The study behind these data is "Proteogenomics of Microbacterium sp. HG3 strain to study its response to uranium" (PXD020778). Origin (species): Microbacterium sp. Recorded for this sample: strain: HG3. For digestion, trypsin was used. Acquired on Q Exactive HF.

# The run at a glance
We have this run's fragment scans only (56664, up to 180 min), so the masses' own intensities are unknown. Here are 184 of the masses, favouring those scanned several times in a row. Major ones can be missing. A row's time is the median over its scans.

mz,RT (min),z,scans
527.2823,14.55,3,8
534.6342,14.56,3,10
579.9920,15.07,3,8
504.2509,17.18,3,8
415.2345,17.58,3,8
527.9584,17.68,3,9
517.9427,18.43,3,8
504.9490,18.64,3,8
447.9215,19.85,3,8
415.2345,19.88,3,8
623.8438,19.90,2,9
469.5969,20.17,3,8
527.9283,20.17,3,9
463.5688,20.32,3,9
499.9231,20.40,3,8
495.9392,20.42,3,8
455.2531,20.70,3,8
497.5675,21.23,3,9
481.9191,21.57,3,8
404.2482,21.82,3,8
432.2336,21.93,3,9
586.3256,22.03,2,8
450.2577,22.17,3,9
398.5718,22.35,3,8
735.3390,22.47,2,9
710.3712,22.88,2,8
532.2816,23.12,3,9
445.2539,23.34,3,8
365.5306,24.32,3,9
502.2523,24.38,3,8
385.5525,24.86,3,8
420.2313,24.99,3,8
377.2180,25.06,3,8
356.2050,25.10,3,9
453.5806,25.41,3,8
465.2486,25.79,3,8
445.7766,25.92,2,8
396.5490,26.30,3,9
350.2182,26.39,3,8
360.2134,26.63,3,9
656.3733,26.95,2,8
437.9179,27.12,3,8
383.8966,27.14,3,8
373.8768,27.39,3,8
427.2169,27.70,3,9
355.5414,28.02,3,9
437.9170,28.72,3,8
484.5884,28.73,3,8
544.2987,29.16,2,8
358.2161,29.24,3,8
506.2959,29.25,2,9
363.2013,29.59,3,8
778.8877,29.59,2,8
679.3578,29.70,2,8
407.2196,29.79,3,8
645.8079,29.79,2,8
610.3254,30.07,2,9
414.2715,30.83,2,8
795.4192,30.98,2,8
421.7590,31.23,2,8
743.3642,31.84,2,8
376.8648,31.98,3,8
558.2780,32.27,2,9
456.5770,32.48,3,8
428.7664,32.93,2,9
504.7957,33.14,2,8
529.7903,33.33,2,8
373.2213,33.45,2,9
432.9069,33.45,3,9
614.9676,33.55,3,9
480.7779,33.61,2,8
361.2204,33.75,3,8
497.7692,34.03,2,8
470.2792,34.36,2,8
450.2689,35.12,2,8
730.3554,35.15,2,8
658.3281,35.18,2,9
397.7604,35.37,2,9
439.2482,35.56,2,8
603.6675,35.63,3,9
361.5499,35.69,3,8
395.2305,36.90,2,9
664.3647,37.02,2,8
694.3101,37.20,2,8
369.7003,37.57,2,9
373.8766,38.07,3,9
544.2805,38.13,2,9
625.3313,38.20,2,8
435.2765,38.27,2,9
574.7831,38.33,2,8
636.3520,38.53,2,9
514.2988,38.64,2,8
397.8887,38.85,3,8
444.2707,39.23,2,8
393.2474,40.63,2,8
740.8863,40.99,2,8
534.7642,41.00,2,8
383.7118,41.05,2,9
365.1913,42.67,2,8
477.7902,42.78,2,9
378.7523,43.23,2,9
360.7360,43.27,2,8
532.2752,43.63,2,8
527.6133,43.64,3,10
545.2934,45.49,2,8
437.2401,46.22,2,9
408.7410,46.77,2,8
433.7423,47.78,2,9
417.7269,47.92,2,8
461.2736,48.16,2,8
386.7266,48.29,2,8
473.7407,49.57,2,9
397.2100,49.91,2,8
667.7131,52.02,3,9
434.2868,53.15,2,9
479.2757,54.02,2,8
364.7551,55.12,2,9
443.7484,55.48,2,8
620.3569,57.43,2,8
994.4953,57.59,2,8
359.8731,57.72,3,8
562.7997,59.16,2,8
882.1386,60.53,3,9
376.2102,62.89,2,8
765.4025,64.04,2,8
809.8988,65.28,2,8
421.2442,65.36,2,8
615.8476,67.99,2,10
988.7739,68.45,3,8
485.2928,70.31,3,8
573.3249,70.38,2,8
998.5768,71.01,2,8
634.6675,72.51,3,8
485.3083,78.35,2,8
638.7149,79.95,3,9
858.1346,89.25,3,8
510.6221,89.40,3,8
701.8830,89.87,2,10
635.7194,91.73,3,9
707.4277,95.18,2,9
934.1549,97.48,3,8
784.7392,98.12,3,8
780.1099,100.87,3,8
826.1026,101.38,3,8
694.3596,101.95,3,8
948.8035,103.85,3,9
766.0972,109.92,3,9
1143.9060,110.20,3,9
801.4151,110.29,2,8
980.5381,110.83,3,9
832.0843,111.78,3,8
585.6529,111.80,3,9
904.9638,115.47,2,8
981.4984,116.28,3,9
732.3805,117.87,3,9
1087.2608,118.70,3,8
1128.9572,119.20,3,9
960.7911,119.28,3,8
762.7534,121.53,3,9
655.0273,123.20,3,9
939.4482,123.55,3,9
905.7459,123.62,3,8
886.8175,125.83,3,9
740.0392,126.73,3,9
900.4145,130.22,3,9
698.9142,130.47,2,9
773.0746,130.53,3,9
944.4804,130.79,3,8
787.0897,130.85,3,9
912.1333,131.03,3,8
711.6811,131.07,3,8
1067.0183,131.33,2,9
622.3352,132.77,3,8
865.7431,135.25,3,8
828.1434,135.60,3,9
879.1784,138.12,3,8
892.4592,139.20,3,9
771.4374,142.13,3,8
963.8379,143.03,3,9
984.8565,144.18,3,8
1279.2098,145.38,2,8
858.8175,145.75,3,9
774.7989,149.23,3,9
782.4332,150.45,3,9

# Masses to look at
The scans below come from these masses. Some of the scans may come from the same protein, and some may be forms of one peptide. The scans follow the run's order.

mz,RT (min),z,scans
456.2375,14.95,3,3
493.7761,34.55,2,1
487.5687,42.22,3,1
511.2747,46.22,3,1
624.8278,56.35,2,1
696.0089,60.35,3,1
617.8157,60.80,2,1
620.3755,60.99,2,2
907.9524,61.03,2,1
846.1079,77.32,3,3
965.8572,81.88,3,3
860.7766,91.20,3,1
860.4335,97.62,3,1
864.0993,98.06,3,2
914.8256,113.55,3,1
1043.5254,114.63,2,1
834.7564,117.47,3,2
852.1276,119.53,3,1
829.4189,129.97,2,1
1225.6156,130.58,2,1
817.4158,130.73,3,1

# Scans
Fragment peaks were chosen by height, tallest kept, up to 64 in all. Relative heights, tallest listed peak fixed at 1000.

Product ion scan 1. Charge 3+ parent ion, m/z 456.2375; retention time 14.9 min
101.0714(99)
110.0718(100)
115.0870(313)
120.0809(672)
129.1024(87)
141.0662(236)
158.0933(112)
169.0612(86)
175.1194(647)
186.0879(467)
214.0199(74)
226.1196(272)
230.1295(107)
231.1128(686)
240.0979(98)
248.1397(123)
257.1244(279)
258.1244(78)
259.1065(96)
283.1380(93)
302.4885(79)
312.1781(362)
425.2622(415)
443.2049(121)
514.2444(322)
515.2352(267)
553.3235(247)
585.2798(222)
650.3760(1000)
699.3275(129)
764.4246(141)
Peptide candidates:
#1 QFANAANPQIHR (confident, 99%)
Peak labels: y5 at 650.3760; immonium F at 120.0809; y1 at 175.1194; int AN at 186.0879; y3 at 425.2622; y2 at 312.1781; b5-H2O at 514.2444; int ANA at 257.1244; int PQ at 226.1196; y4 at 553.3235; b6-H2O at 585.2798; y6 at 764.4246; b7-H2O at 699.3275; a2 at 248.1397; b4-H2O at 443.2049; y1-NH3 at 158.0933; immonium H at 110.0718; a1 at 101.0714; b2-NH3 at 259.1065; b2-H2O at 258.1244

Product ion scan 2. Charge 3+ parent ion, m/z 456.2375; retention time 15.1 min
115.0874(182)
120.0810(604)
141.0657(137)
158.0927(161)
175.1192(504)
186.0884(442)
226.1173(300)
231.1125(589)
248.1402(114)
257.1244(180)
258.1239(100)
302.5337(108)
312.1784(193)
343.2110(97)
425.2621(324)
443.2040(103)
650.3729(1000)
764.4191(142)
The same precursor as scan 1 and at about the same time. Recurring here: that scan's y1, y2, y3, y5 and y6.
Peptide candidates:
#1 QFANAANPQIHR (fairly confident, 90%)
Peak labels: y5 at 650.3729; immonium F at 120.0810; y1 at 175.1192; int AN at 186.0884; y3 at 425.2621; int PQ at 226.1173; y2 at 312.1784; int ANA at 257.1244; y1-NH3 at 158.0927; y6 at 764.4191; a2 at 248.1402; b4-H2O at 443.2040; b2-H2O at 258.1239

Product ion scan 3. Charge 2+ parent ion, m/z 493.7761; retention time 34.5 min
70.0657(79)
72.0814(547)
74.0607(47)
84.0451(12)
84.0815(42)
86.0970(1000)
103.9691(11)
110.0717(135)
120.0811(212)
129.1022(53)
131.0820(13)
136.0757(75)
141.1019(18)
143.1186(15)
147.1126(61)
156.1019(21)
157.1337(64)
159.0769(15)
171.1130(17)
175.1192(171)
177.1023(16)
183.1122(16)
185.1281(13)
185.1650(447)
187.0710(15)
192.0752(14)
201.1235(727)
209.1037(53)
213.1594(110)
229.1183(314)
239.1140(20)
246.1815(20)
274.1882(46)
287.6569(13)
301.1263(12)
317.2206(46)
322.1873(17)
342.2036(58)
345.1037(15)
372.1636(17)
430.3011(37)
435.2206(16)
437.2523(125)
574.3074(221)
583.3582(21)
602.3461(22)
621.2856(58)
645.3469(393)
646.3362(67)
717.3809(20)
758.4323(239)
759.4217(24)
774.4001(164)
Peptide candidates:
#1 DIIAHYVR (confident, 99%)
Peak labels: immonium L/I at 86.0970; a2 at 201.1235; immonium V at 72.0814; y5 at 645.3469; b2 at 229.1183; y6 at 758.4323; y4 at 574.3074; y1 at 175.1192; immonium H at 110.0717; y3 at 437.2523; immonium Y at 136.0757; int IA-CO at 157.1337; b3 at 342.2036; int AH at 209.1037; y2 at 274.1882; int IAH at 322.1873; int IA at 185.1281; y4++ at 287.6569

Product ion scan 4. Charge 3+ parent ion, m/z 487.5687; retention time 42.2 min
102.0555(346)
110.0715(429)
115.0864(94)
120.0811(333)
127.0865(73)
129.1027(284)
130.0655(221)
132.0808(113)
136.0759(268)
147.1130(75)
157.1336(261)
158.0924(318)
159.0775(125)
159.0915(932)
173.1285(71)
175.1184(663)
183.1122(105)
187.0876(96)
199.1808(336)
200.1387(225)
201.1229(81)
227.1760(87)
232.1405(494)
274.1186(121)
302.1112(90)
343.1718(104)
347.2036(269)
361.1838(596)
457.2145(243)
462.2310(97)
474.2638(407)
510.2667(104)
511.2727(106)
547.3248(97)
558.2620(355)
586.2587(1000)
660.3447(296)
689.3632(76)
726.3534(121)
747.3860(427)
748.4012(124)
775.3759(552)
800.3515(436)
Peptide candidates: no confident match
A peptide near this m/z would explain some peaks: RGENEVDWIEGR, charge 3, m/z 487.24; its peaks: y1 at 175.1184; y2 at 232.1405; b3 at 343.1718; y3 at 361.1838; b4 at 457.2145; y4 at 474.2638; b5 at 586.2587; y5 at 660.3447; y6 at 775.3759; b7 at 800.3515

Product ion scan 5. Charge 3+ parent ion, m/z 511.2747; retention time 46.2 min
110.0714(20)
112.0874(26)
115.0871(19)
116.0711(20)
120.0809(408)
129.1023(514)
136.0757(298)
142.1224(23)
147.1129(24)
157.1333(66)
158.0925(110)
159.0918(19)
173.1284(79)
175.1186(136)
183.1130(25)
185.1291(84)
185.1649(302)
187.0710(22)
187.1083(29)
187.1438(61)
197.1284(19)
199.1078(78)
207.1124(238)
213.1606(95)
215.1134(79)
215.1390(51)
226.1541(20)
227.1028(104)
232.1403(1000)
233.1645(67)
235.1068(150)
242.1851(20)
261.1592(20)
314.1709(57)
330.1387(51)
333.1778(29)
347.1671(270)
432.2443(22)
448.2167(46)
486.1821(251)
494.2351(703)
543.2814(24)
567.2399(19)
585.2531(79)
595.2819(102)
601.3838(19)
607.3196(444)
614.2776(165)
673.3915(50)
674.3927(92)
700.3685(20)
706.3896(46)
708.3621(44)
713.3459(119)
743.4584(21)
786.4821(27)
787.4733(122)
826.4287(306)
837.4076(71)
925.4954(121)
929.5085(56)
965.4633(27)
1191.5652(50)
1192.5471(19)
Peptide candidates:
#1 VLKPESGDVLFDGR (confident, 99%)
Protein: ABC transporter (MLI01_24840, A0A4Y4B9W0, Microbacterium maritypicum)
Peak labels: y2 at 232.1403; y4 at 494.2351; y5 at 607.3196; immonium F at 120.0809; b8 at 826.4287; a2 at 185.1649; y3 at 347.1671; int PESGD at 486.1821; y1 at 175.1186; b9 at 925.4954; y1-NH3 at 158.0925; int PE at 227.1028; b2 at 213.1606; y2-NH3 at 215.1134; int PESGDV at 585.2531; int PE-CO at 199.1078; int LF-CO at 233.1645; y3-NH3 at 330.1387; y11 at 1191.5652; y6 at 706.3896; y13-NH3++ at 708.3621; y9 at 965.4633; immonium R-NH3 at 112.0874; int LF at 261.1592; int LK at 242.1851; int KP at 226.1541
Looks chimeric with: LAEIFGSER, charge 2, m/z 511.27; its peaks: b2 at 185.1291; b3 at 314.1709; y4 at 448.2167; y5 at 595.2819; y7 at 837.4076

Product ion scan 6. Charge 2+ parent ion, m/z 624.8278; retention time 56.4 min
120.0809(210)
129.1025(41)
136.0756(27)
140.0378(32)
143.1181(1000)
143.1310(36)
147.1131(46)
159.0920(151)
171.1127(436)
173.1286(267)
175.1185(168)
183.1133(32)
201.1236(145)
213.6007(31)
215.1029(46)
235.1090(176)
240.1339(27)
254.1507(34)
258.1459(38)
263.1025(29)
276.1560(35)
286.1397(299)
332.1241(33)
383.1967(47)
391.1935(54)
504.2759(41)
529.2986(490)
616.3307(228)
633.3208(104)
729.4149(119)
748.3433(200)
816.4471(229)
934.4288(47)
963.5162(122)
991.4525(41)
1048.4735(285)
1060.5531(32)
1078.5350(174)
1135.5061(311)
Peptide candidates:
#1 AVDFSLSPGVEK (confident, 99%)
Peak labels: a2 at 143.1181; y5 at 529.2986; b2 at 171.1127; b3 at 286.1397; int SL-CO at 173.1286; y8 at 816.4471; y6 at 616.3307; immonium F at 120.0809; int FS at 235.1090; y10 at 1078.5350; int SL at 201.1236; y9 at 963.5162; y7 at 729.4149; b6 at 633.3208; int VD at 215.1029; y1 at 147.1131; y1-H2O at 129.1025; a3 at 258.1459; y2 at 276.1560; int PGV at 254.1507; int SL-H2O at 183.1133; int DF at 263.1025

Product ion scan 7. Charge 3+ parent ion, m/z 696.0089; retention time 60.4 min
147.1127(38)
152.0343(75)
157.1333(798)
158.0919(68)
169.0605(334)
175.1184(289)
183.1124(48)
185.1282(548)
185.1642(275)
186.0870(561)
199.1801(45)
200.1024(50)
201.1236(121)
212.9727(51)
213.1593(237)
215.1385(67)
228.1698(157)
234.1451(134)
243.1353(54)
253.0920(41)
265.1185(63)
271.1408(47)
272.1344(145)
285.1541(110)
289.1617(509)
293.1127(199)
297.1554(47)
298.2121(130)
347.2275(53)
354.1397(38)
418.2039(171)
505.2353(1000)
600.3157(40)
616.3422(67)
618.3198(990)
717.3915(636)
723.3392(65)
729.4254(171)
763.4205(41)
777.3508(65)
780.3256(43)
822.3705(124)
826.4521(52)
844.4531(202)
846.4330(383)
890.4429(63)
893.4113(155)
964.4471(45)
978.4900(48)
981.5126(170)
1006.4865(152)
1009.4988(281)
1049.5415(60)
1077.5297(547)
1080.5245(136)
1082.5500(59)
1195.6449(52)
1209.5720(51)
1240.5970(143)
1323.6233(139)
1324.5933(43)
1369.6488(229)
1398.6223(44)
Peptide candidates:
#1 ALIEQAHNEAYEVISENR (confident, 99%)
Peak labels: y4 at 505.2353; y5 at 618.3198; a2 at 157.1333; y6 at 717.3915; b2 at 185.1282; b10 at 1077.5297; y2 at 289.1617; y7 at 846.4330; y1 at 175.1184; y8 at 1009.4988; int VI-CO at 185.1642; int VI at 213.1593; b12 at 1369.6488; int YE at 293.1127; y3 at 418.2039; b9 at 1006.4865; y2-NH3 at 272.1344; b11 at 1240.5970; y11 at 1323.6233; y9 at 1080.5245; b3 at 298.2121; int IS at 201.1236; y1-NH3 at 158.0919; int IE-CO at 215.1385; int YE-CO at 265.1185; a10 at 1049.5415; int IE at 243.1353; y10 at 1209.5720; int QA at 200.1024; int IS-H2O at 183.1124; y5-H2O at 600.3157
Looks chimeric with: DRGTSM(+15.99)LLITHDLGLAAER, charge 3, m/z 695.70; its peaks: y6 at 616.3422; y7 at 729.4254; b7 at 777.3508; y8 at 844.4531; b8 at 890.4429; y9 at 981.5126; y10 at 1082.5500; y11 at 1195.6449

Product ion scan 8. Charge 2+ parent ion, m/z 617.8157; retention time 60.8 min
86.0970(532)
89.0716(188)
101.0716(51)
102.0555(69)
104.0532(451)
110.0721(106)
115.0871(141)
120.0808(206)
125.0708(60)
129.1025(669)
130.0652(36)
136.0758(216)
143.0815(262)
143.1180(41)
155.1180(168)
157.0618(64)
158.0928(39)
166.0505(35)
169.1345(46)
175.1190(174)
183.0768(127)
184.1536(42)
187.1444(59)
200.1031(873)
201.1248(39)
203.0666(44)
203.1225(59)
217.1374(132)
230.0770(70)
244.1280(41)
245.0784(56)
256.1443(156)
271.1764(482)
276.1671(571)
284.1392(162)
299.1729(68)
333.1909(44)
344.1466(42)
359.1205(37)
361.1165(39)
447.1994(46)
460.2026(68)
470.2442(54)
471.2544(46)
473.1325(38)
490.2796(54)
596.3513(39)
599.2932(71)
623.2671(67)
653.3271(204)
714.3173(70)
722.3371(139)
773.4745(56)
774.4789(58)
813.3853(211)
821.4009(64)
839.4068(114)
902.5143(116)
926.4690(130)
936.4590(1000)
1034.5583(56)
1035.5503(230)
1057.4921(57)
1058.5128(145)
Peptide candidates:
#1 AAGVPWYVDTR (confident, 99%)
Peak labels: y7 at 936.4590; b3 at 200.1031; y2 at 276.1671; a4 at 271.1764; b2 at 143.0815; immonium Y at 136.0758; y5 at 653.3271; y1 at 175.1190; a2 at 115.0871; y6 at 839.4068; b4 at 299.1729; y6-H2O at 821.4009; b2-H2O at 125.0708; y1-NH3 at 158.0928

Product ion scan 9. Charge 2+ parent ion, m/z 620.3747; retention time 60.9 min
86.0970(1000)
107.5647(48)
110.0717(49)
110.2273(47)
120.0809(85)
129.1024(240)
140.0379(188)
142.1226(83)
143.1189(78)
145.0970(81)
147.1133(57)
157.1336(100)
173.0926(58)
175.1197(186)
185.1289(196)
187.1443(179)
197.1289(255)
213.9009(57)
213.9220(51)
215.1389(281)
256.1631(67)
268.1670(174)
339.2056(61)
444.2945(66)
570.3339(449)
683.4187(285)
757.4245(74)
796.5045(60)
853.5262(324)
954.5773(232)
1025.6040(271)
Peptide candidates:
#1 LTATGILPQVAR (confident, 99%)
Peak labels: immonium L/I at 86.0970; y5 at 570.3339; y8 at 853.5262; y6 at 683.4187; b2 at 215.1389; y10 at 1025.6040; b2-H2O at 197.1289; y9 at 954.5773; y1 at 175.1197; a2 at 187.1443; b3-H2O at 268.1670; int TA-CO at 145.0970; int LPQ at 339.2056; y7 at 796.5045; int TA at 173.0926

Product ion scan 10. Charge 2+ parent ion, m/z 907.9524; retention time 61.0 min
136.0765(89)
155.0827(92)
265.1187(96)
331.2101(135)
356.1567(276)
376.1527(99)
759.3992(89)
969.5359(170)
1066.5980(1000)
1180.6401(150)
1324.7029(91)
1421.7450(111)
Peptide candidates:
#1 EYTPGSNPPIVDVDGVR (fairly confident, 90%)
Peak labels: y10 at 1066.5980; int PGSN at 356.1567; y9 at 969.5359; y11 at 1180.6401; y3 at 331.2101; y14 at 1421.7450; b3-H2O at 376.1527; a2 at 265.1187; int PG at 155.0827; y13 at 1324.7029; y7 at 759.3992; immonium Y at 136.0765

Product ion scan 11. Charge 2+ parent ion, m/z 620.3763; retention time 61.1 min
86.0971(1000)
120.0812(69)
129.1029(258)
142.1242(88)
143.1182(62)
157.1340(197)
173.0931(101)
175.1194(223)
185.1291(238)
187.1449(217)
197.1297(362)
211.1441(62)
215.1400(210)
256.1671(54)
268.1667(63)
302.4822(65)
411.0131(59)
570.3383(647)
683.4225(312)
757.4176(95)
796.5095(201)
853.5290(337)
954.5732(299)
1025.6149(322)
Same precursor as scan 9 and at about the same time. Shared peaks include scan 9's b2, y1, y5, y6, y7, y8, y9 and y10.
Peptide candidates:
#1 LTATGILPQVAR (confident, 99%)
Peak labels: immonium L/I at 86.0971; y5 at 570.3383; b2-H2O at 197.1297; y8 at 853.5290; y10 at 1025.6149; y6 at 683.4225; y9 at 954.5732; y1 at 175.1194; a2 at 187.1449; b2 at 215.1400; y7 at 796.5095; int TA at 173.0931; b3-H2O at 268.1667; int LP at 211.1441

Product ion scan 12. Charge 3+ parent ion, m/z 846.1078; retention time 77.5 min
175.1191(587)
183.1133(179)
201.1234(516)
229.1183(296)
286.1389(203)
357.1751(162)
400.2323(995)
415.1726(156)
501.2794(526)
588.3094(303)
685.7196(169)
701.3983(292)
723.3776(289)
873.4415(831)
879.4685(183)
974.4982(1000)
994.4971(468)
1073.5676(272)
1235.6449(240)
Peptide candidates:
#1 TQGHSVIGVDLAGVEVTGDLSTPAGR (fairly confident, 90%)
Peak labels: y10 at 974.4982; y4 at 400.2323; y9 at 873.4415; y1 at 175.1191; y5 at 501.2794; int VT at 201.1234; b10 at 994.4971; y6 at 588.3094; int DL at 229.1183; y7 at 701.3983; b7 at 723.3776; y11 at 1073.5676; b13 at 1235.6449; int GVE at 286.1389; b9 at 879.4685; int VT-H2O at 183.1133; int DLAG at 357.1751

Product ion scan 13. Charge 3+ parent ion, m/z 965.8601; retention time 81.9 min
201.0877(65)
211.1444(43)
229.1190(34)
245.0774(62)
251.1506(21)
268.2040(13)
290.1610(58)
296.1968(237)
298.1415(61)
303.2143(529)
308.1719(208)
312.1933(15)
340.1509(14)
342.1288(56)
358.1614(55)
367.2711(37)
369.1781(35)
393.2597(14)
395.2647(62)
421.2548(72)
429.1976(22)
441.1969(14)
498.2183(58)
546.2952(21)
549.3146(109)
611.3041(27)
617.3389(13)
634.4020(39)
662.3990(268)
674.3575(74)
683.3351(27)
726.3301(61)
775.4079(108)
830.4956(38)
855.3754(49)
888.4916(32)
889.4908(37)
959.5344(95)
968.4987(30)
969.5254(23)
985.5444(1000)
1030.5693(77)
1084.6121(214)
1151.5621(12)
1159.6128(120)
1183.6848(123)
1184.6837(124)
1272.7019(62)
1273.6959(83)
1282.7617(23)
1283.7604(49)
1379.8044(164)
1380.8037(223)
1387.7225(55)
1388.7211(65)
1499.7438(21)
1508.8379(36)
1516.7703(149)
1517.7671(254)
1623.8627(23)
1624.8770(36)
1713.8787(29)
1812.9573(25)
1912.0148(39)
Peptide candidates:
#1 GLHIQLPAEAELDEPVVVPITGAGADKR (confident, 99%)
Peak labels: y10 at 985.5444; y2 at 303.2143; b6 at 662.3990; b14 isotope at 1517.7671; int PVV at 296.1968; y14 isotope at 1380.8037; y11 at 1084.6121; b3 at 308.1719; y14 at 1379.8044; b14 at 1516.7703; y12 isotope at 1184.6837; y12 at 1183.6848; b11 at 1159.6128; b5 at 549.3146; y8 at 775.4079; b9 at 959.5344; b12 isotope at 1273.6959; b10 at 1030.5693; y7 at 674.3575; b4 at 421.2548; int AE at 201.0877; b13 isotope at 1388.7211; int PVVV at 395.2647; b12 at 1272.7019; int DE at 245.0774; int PAE at 298.1415; int PAEAE at 498.2183; b3-H2O at 290.1610; int DEP at 342.1288; b13 at 1387.7225; int ELD at 358.1614; int LP at 211.1444; a6 at 634.4020; b8 at 830.4956; y15 at 1508.8379; y16 isotope at 1624.8770; int PAEA at 369.1781; int LD at 229.1190; y9 at 888.4916; int PAEAEL at 611.3041; y13 at 1282.7617; y16 at 1623.8627; int AELD at 429.1976; int LH at 251.1506; y5 at 546.2952; b14-NH3 at 1499.7438; int PIT at 312.1933; a4 at 393.2597; int ELD-H2O at 340.1509; int DEPV at 441.1969; y6 at 617.3389

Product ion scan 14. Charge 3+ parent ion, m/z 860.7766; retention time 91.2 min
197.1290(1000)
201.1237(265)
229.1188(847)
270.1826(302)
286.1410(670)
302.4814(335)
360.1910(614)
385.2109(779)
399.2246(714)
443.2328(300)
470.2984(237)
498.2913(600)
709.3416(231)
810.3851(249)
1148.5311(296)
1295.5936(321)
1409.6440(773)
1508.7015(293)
Peptide candidates: unknown
A peptide near this m/z would explain some peaks: IGVEVLPVYTVNFSNHTGYGAWR, charge 3, m/z 860.44; its peaks: b3 at 270.1826; b4 at 399.2246; b5 at 498.2913; y6 at 709.3416; y7 at 810.3851; y11 at 1295.5936; y13 at 1508.7015

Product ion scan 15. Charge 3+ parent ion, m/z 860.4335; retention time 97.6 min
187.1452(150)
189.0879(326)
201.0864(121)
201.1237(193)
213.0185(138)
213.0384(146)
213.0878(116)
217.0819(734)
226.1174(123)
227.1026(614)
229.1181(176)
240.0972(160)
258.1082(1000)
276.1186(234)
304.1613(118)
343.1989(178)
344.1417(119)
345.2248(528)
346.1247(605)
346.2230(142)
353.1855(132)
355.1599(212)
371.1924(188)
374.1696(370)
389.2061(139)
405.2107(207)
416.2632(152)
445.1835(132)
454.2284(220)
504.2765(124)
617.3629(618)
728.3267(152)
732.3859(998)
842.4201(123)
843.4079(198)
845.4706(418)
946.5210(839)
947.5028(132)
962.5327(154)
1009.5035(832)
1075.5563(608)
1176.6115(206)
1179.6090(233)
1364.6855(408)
Peptide candidates:
#1 TSSLPEFPAGEVSTTETIDLVTER (confident, 99%)
Peak labels: b3-H2O at 258.1082; y6 at 732.3859; y8 at 946.5210; y5 at 617.3629; int PE at 227.1026; y9 at 1075.5563; y7 at 845.4706; y12 at 1364.6855; int PEF at 374.1696; b2 at 189.0879; b3 at 276.1186; int PAGEV at 454.2284; int PAGE at 355.1599; y3 at 405.2107; y10 at 1176.6115; int SL at 201.1237; b4-H2O at 371.1924; int EV at 229.1181; b4 at 389.2061; y4 at 504.2765; int PAG at 226.1174; y2 at 304.1613

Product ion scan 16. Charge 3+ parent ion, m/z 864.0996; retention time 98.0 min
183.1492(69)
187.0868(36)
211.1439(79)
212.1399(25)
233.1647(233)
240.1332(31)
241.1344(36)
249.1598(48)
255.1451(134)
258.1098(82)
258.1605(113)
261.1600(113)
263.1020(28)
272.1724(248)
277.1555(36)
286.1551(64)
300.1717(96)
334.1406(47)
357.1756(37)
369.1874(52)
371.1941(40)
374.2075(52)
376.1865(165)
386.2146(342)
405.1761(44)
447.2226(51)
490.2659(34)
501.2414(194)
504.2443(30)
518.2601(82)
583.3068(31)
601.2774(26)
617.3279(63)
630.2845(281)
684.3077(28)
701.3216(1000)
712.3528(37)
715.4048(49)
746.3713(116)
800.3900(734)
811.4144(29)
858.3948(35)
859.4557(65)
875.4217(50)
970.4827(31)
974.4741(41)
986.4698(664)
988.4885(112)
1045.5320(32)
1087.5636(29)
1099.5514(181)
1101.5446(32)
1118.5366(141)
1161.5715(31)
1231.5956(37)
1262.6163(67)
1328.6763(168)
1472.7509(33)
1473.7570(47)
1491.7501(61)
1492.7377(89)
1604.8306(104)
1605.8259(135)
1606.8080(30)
Peptide candidates:
#1 LFDAAVEKDEPLYLWVAEDNPR (confident, 99%)
Protein: GNAT family N-acetyltransferase (F6W70_01710, A0AAD3ZYN5, Microbacterium maritypicum)
Peak labels: y6 at 701.3216; y7 at 800.3900; y8 at 986.4698; y3 at 386.2146; y5 at 630.2845; y2 at 272.1724; a2 at 233.1647; y4 at 501.2414; y9 at 1099.5514; b12 at 1328.6763; b3 at 376.1865; b10 at 1118.5366; b14 isotope at 1605.8259; y2-NH3 at 255.1451; b7 at 746.3713; int WV-CO at 258.1605; b2 at 261.1600; b14 at 1604.8306; int LW at 300.1717; int DAA at 258.1098; b5 at 518.2601; int PL at 211.1439; int PL-CO at 183.1492; y10 at 1262.6163; int WV at 286.1551; b6 at 617.3279; b13 at 1491.7501; int PLY at 374.2075; y3-NH3 at 369.1874; b4 at 447.2226; int LY-CO at 249.1598; y12 isotope at 1473.7570; int FDA at 334.1406; int FDAA at 405.1761; int AAVE at 371.1941; int DAAV at 357.1756; int LY at 277.1555; a5 at 490.2659; y12 at 1472.7509; b18++ at 1045.5320; int FD at 263.1020

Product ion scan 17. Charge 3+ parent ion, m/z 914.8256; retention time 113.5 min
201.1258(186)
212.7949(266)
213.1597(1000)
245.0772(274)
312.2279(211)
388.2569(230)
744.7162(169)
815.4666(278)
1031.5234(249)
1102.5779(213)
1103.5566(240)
Peptide candidates:
#1 VLVLEVMKLPENSDVKDIGDSSQVK (tentative, 60%)
#2 other (tentative, 40%)
Protein: Patatin (DC432_16025, A0A2T7VPZ3, Microbacterium testaceum), if the peptide is right
Peak labels: b2 at 213.1597; b3 at 312.2279

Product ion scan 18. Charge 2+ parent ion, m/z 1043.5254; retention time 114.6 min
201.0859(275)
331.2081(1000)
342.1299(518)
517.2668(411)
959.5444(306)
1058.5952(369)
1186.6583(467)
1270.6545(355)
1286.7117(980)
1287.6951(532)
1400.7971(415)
Peptide candidates:
#1 DASPEDALTQVQ(+0.98)TLVADGVR (leaning, 80%)
#2 other (doubtful, 20%)
Peak labels: y3 at 331.2081; y12 at 1287.6951; int PED at 342.1299; y11 at 1186.6583; y13 at 1400.7971; y5 at 517.2668; y10 at 1058.5952; y12-NH3 at 1270.6545

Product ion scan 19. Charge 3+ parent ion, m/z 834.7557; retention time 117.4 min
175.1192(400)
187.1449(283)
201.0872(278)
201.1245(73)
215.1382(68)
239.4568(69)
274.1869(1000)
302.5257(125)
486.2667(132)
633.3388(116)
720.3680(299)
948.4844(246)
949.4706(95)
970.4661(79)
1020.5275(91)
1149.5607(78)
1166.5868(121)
Peptide candidates:
#1 TLFEDHGGLLTVAEALDSFPDVR (fairly confident, 90%)
Peak labels: y2 at 274.1869; y1 at 175.1192; y6 at 720.3680; a2 at 187.1449; int AE at 201.0872; y8 at 948.4844; y4 at 486.2667; b11-H2O at 1166.5868; y5 at 633.3388; b9 at 970.4661; int TV at 201.1245; b2 at 215.1382

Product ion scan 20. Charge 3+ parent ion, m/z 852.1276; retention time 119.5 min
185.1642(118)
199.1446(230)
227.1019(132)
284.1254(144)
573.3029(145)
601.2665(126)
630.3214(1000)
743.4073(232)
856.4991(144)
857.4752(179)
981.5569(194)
Peptide candidates:
#1 VVVDGVDLALPEGSFTVILGPNASGK (tentative, 60%)
#2 other (tentative, 40%)
Protein: ABC transporter (MLI01_24840, A0A4Y4B9W0, Microbacterium maritypicum), if the peptide is right
Peak labels: y7 at 630.3214; y8 at 743.4073; b2 at 199.1446; b10 at 981.5569; y6 at 573.3029; int PEG at 284.1254; y9 at 856.4991; int PE at 227.1019

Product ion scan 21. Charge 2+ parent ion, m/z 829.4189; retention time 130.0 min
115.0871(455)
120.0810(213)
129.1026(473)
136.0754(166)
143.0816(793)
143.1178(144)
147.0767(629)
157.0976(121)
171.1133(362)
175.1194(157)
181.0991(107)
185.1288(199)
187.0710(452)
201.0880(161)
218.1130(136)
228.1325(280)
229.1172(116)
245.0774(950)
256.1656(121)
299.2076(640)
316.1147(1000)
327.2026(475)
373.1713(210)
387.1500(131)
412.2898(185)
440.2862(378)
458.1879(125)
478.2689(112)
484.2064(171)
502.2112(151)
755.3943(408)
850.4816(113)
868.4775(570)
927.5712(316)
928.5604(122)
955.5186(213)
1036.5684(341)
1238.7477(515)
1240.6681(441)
Peptide candidates:
#1 GLGVLDEALSVADEAAAG (confident, 99%)
Peak labels: int DEA at 316.1147; a4 at 299.2076; y2 at 147.0767; b9 at 868.4775; b4 at 327.2026; b8 at 755.3943; b5 at 440.2862; b2 at 171.1133; b11-H2O at 1036.5684; b3 at 228.1325; b10 at 955.5186; int SVAD at 373.1713; a5 at 412.2898; a2 at 143.1178; y3 at 218.1130; int ADEA at 387.1500

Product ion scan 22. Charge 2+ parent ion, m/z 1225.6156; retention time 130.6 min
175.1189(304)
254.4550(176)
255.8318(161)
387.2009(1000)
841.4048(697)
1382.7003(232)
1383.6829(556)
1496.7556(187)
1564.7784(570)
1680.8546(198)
Peptide candidates:
#1 LDQGDLELALGELEIPELDPDR (tentative, 60%)
#2 other (tentative, 40%)
Protein: Primosomal protein (PWF71_06030, A0AAJ5VDH8, Microbacterium maritypicum), if the peptide is right
Peak labels: y3 at 387.2009; y7 at 841.4048; y1 at 175.1189; y12 at 1382.7003; b14 at 1496.7556

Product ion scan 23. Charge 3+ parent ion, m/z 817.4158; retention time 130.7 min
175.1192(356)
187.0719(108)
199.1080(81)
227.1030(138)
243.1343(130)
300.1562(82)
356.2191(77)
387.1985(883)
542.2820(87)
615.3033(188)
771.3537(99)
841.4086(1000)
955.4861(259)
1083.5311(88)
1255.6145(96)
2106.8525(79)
Peptide candidates:
#1 LDQGDLELALGELEIPELDPDR (fairly confident, 90%)
Protein: Primosomal protein (PWF71_06030, A0AAJ5VDH8, Microbacterium maritypicum)
Peak labels: y7 at 841.4086; y3 at 387.1985; y1 at 175.1192; y5 at 615.3033; int PE at 227.1030; int LE at 243.1343; int GE at 187.0719; b7 at 771.3537; y9 at 1083.5311; int LGE at 300.1562; int PE-CO at 199.1080; int LEL at 356.2191

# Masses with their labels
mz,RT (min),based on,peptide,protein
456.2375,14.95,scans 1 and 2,QFANAANPQIHR,-
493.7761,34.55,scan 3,DIIAHYVR,-
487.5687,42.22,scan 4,not assigned,-
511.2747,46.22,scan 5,VLKPESGDVLFDGR,ABC transporter (A0A4Y4B9W0)
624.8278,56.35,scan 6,AVDFSLSPGVEK,-
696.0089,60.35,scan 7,ALIEQAHNEAYEVISENR,-
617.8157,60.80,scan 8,AAGVPWYVDTR,-
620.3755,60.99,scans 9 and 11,LTATGILPQVAR,-
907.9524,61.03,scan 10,EYTPGSNPPIVDVDGVR,-
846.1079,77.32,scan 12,TQGHSVIGVDLAGVEVTGDLSTPAGR,-
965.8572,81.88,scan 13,GLHIQLPAEAELDEPVVVPITGAGADKR,-
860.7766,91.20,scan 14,not assigned,-
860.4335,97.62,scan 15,TSSLPEFPAGEVSTTETIDLVTER,-
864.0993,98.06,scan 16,LFDAAVEKDEPLYLWVAEDNPR,GNAT family N-acetyltransferase (A0AAD3ZYN5)
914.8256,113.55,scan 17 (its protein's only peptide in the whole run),VLVLEVMKLPENSDVKDIGDSSQVK (uncertain),"Patatin (A0A2T7VPZ3), if the peptide is right (rests on one peptide)"
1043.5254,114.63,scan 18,DASPEDALTQVQ(+0.98)TLVADGVR (uncertain),-
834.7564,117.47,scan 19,TLFEDHGGLLTVAEALDSFPDVR,-
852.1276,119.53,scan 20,VVVDGVDLALPEGSFTVILGPNASGK (uncertain),"ABC transporter (A0A4Y4B9W0), if the peptide is right"
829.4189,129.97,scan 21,GLGVLDEALSVADEAAAG,-
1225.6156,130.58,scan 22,LDQGDLELALGELEIPELDPDR (uncertain),"Primosomal protein (A0AAJ5VDH8), if the peptide is right"
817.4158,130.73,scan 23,LDQGDLELALGELEIPELDPDR,Primosomal protein (A0AAJ5VDH8)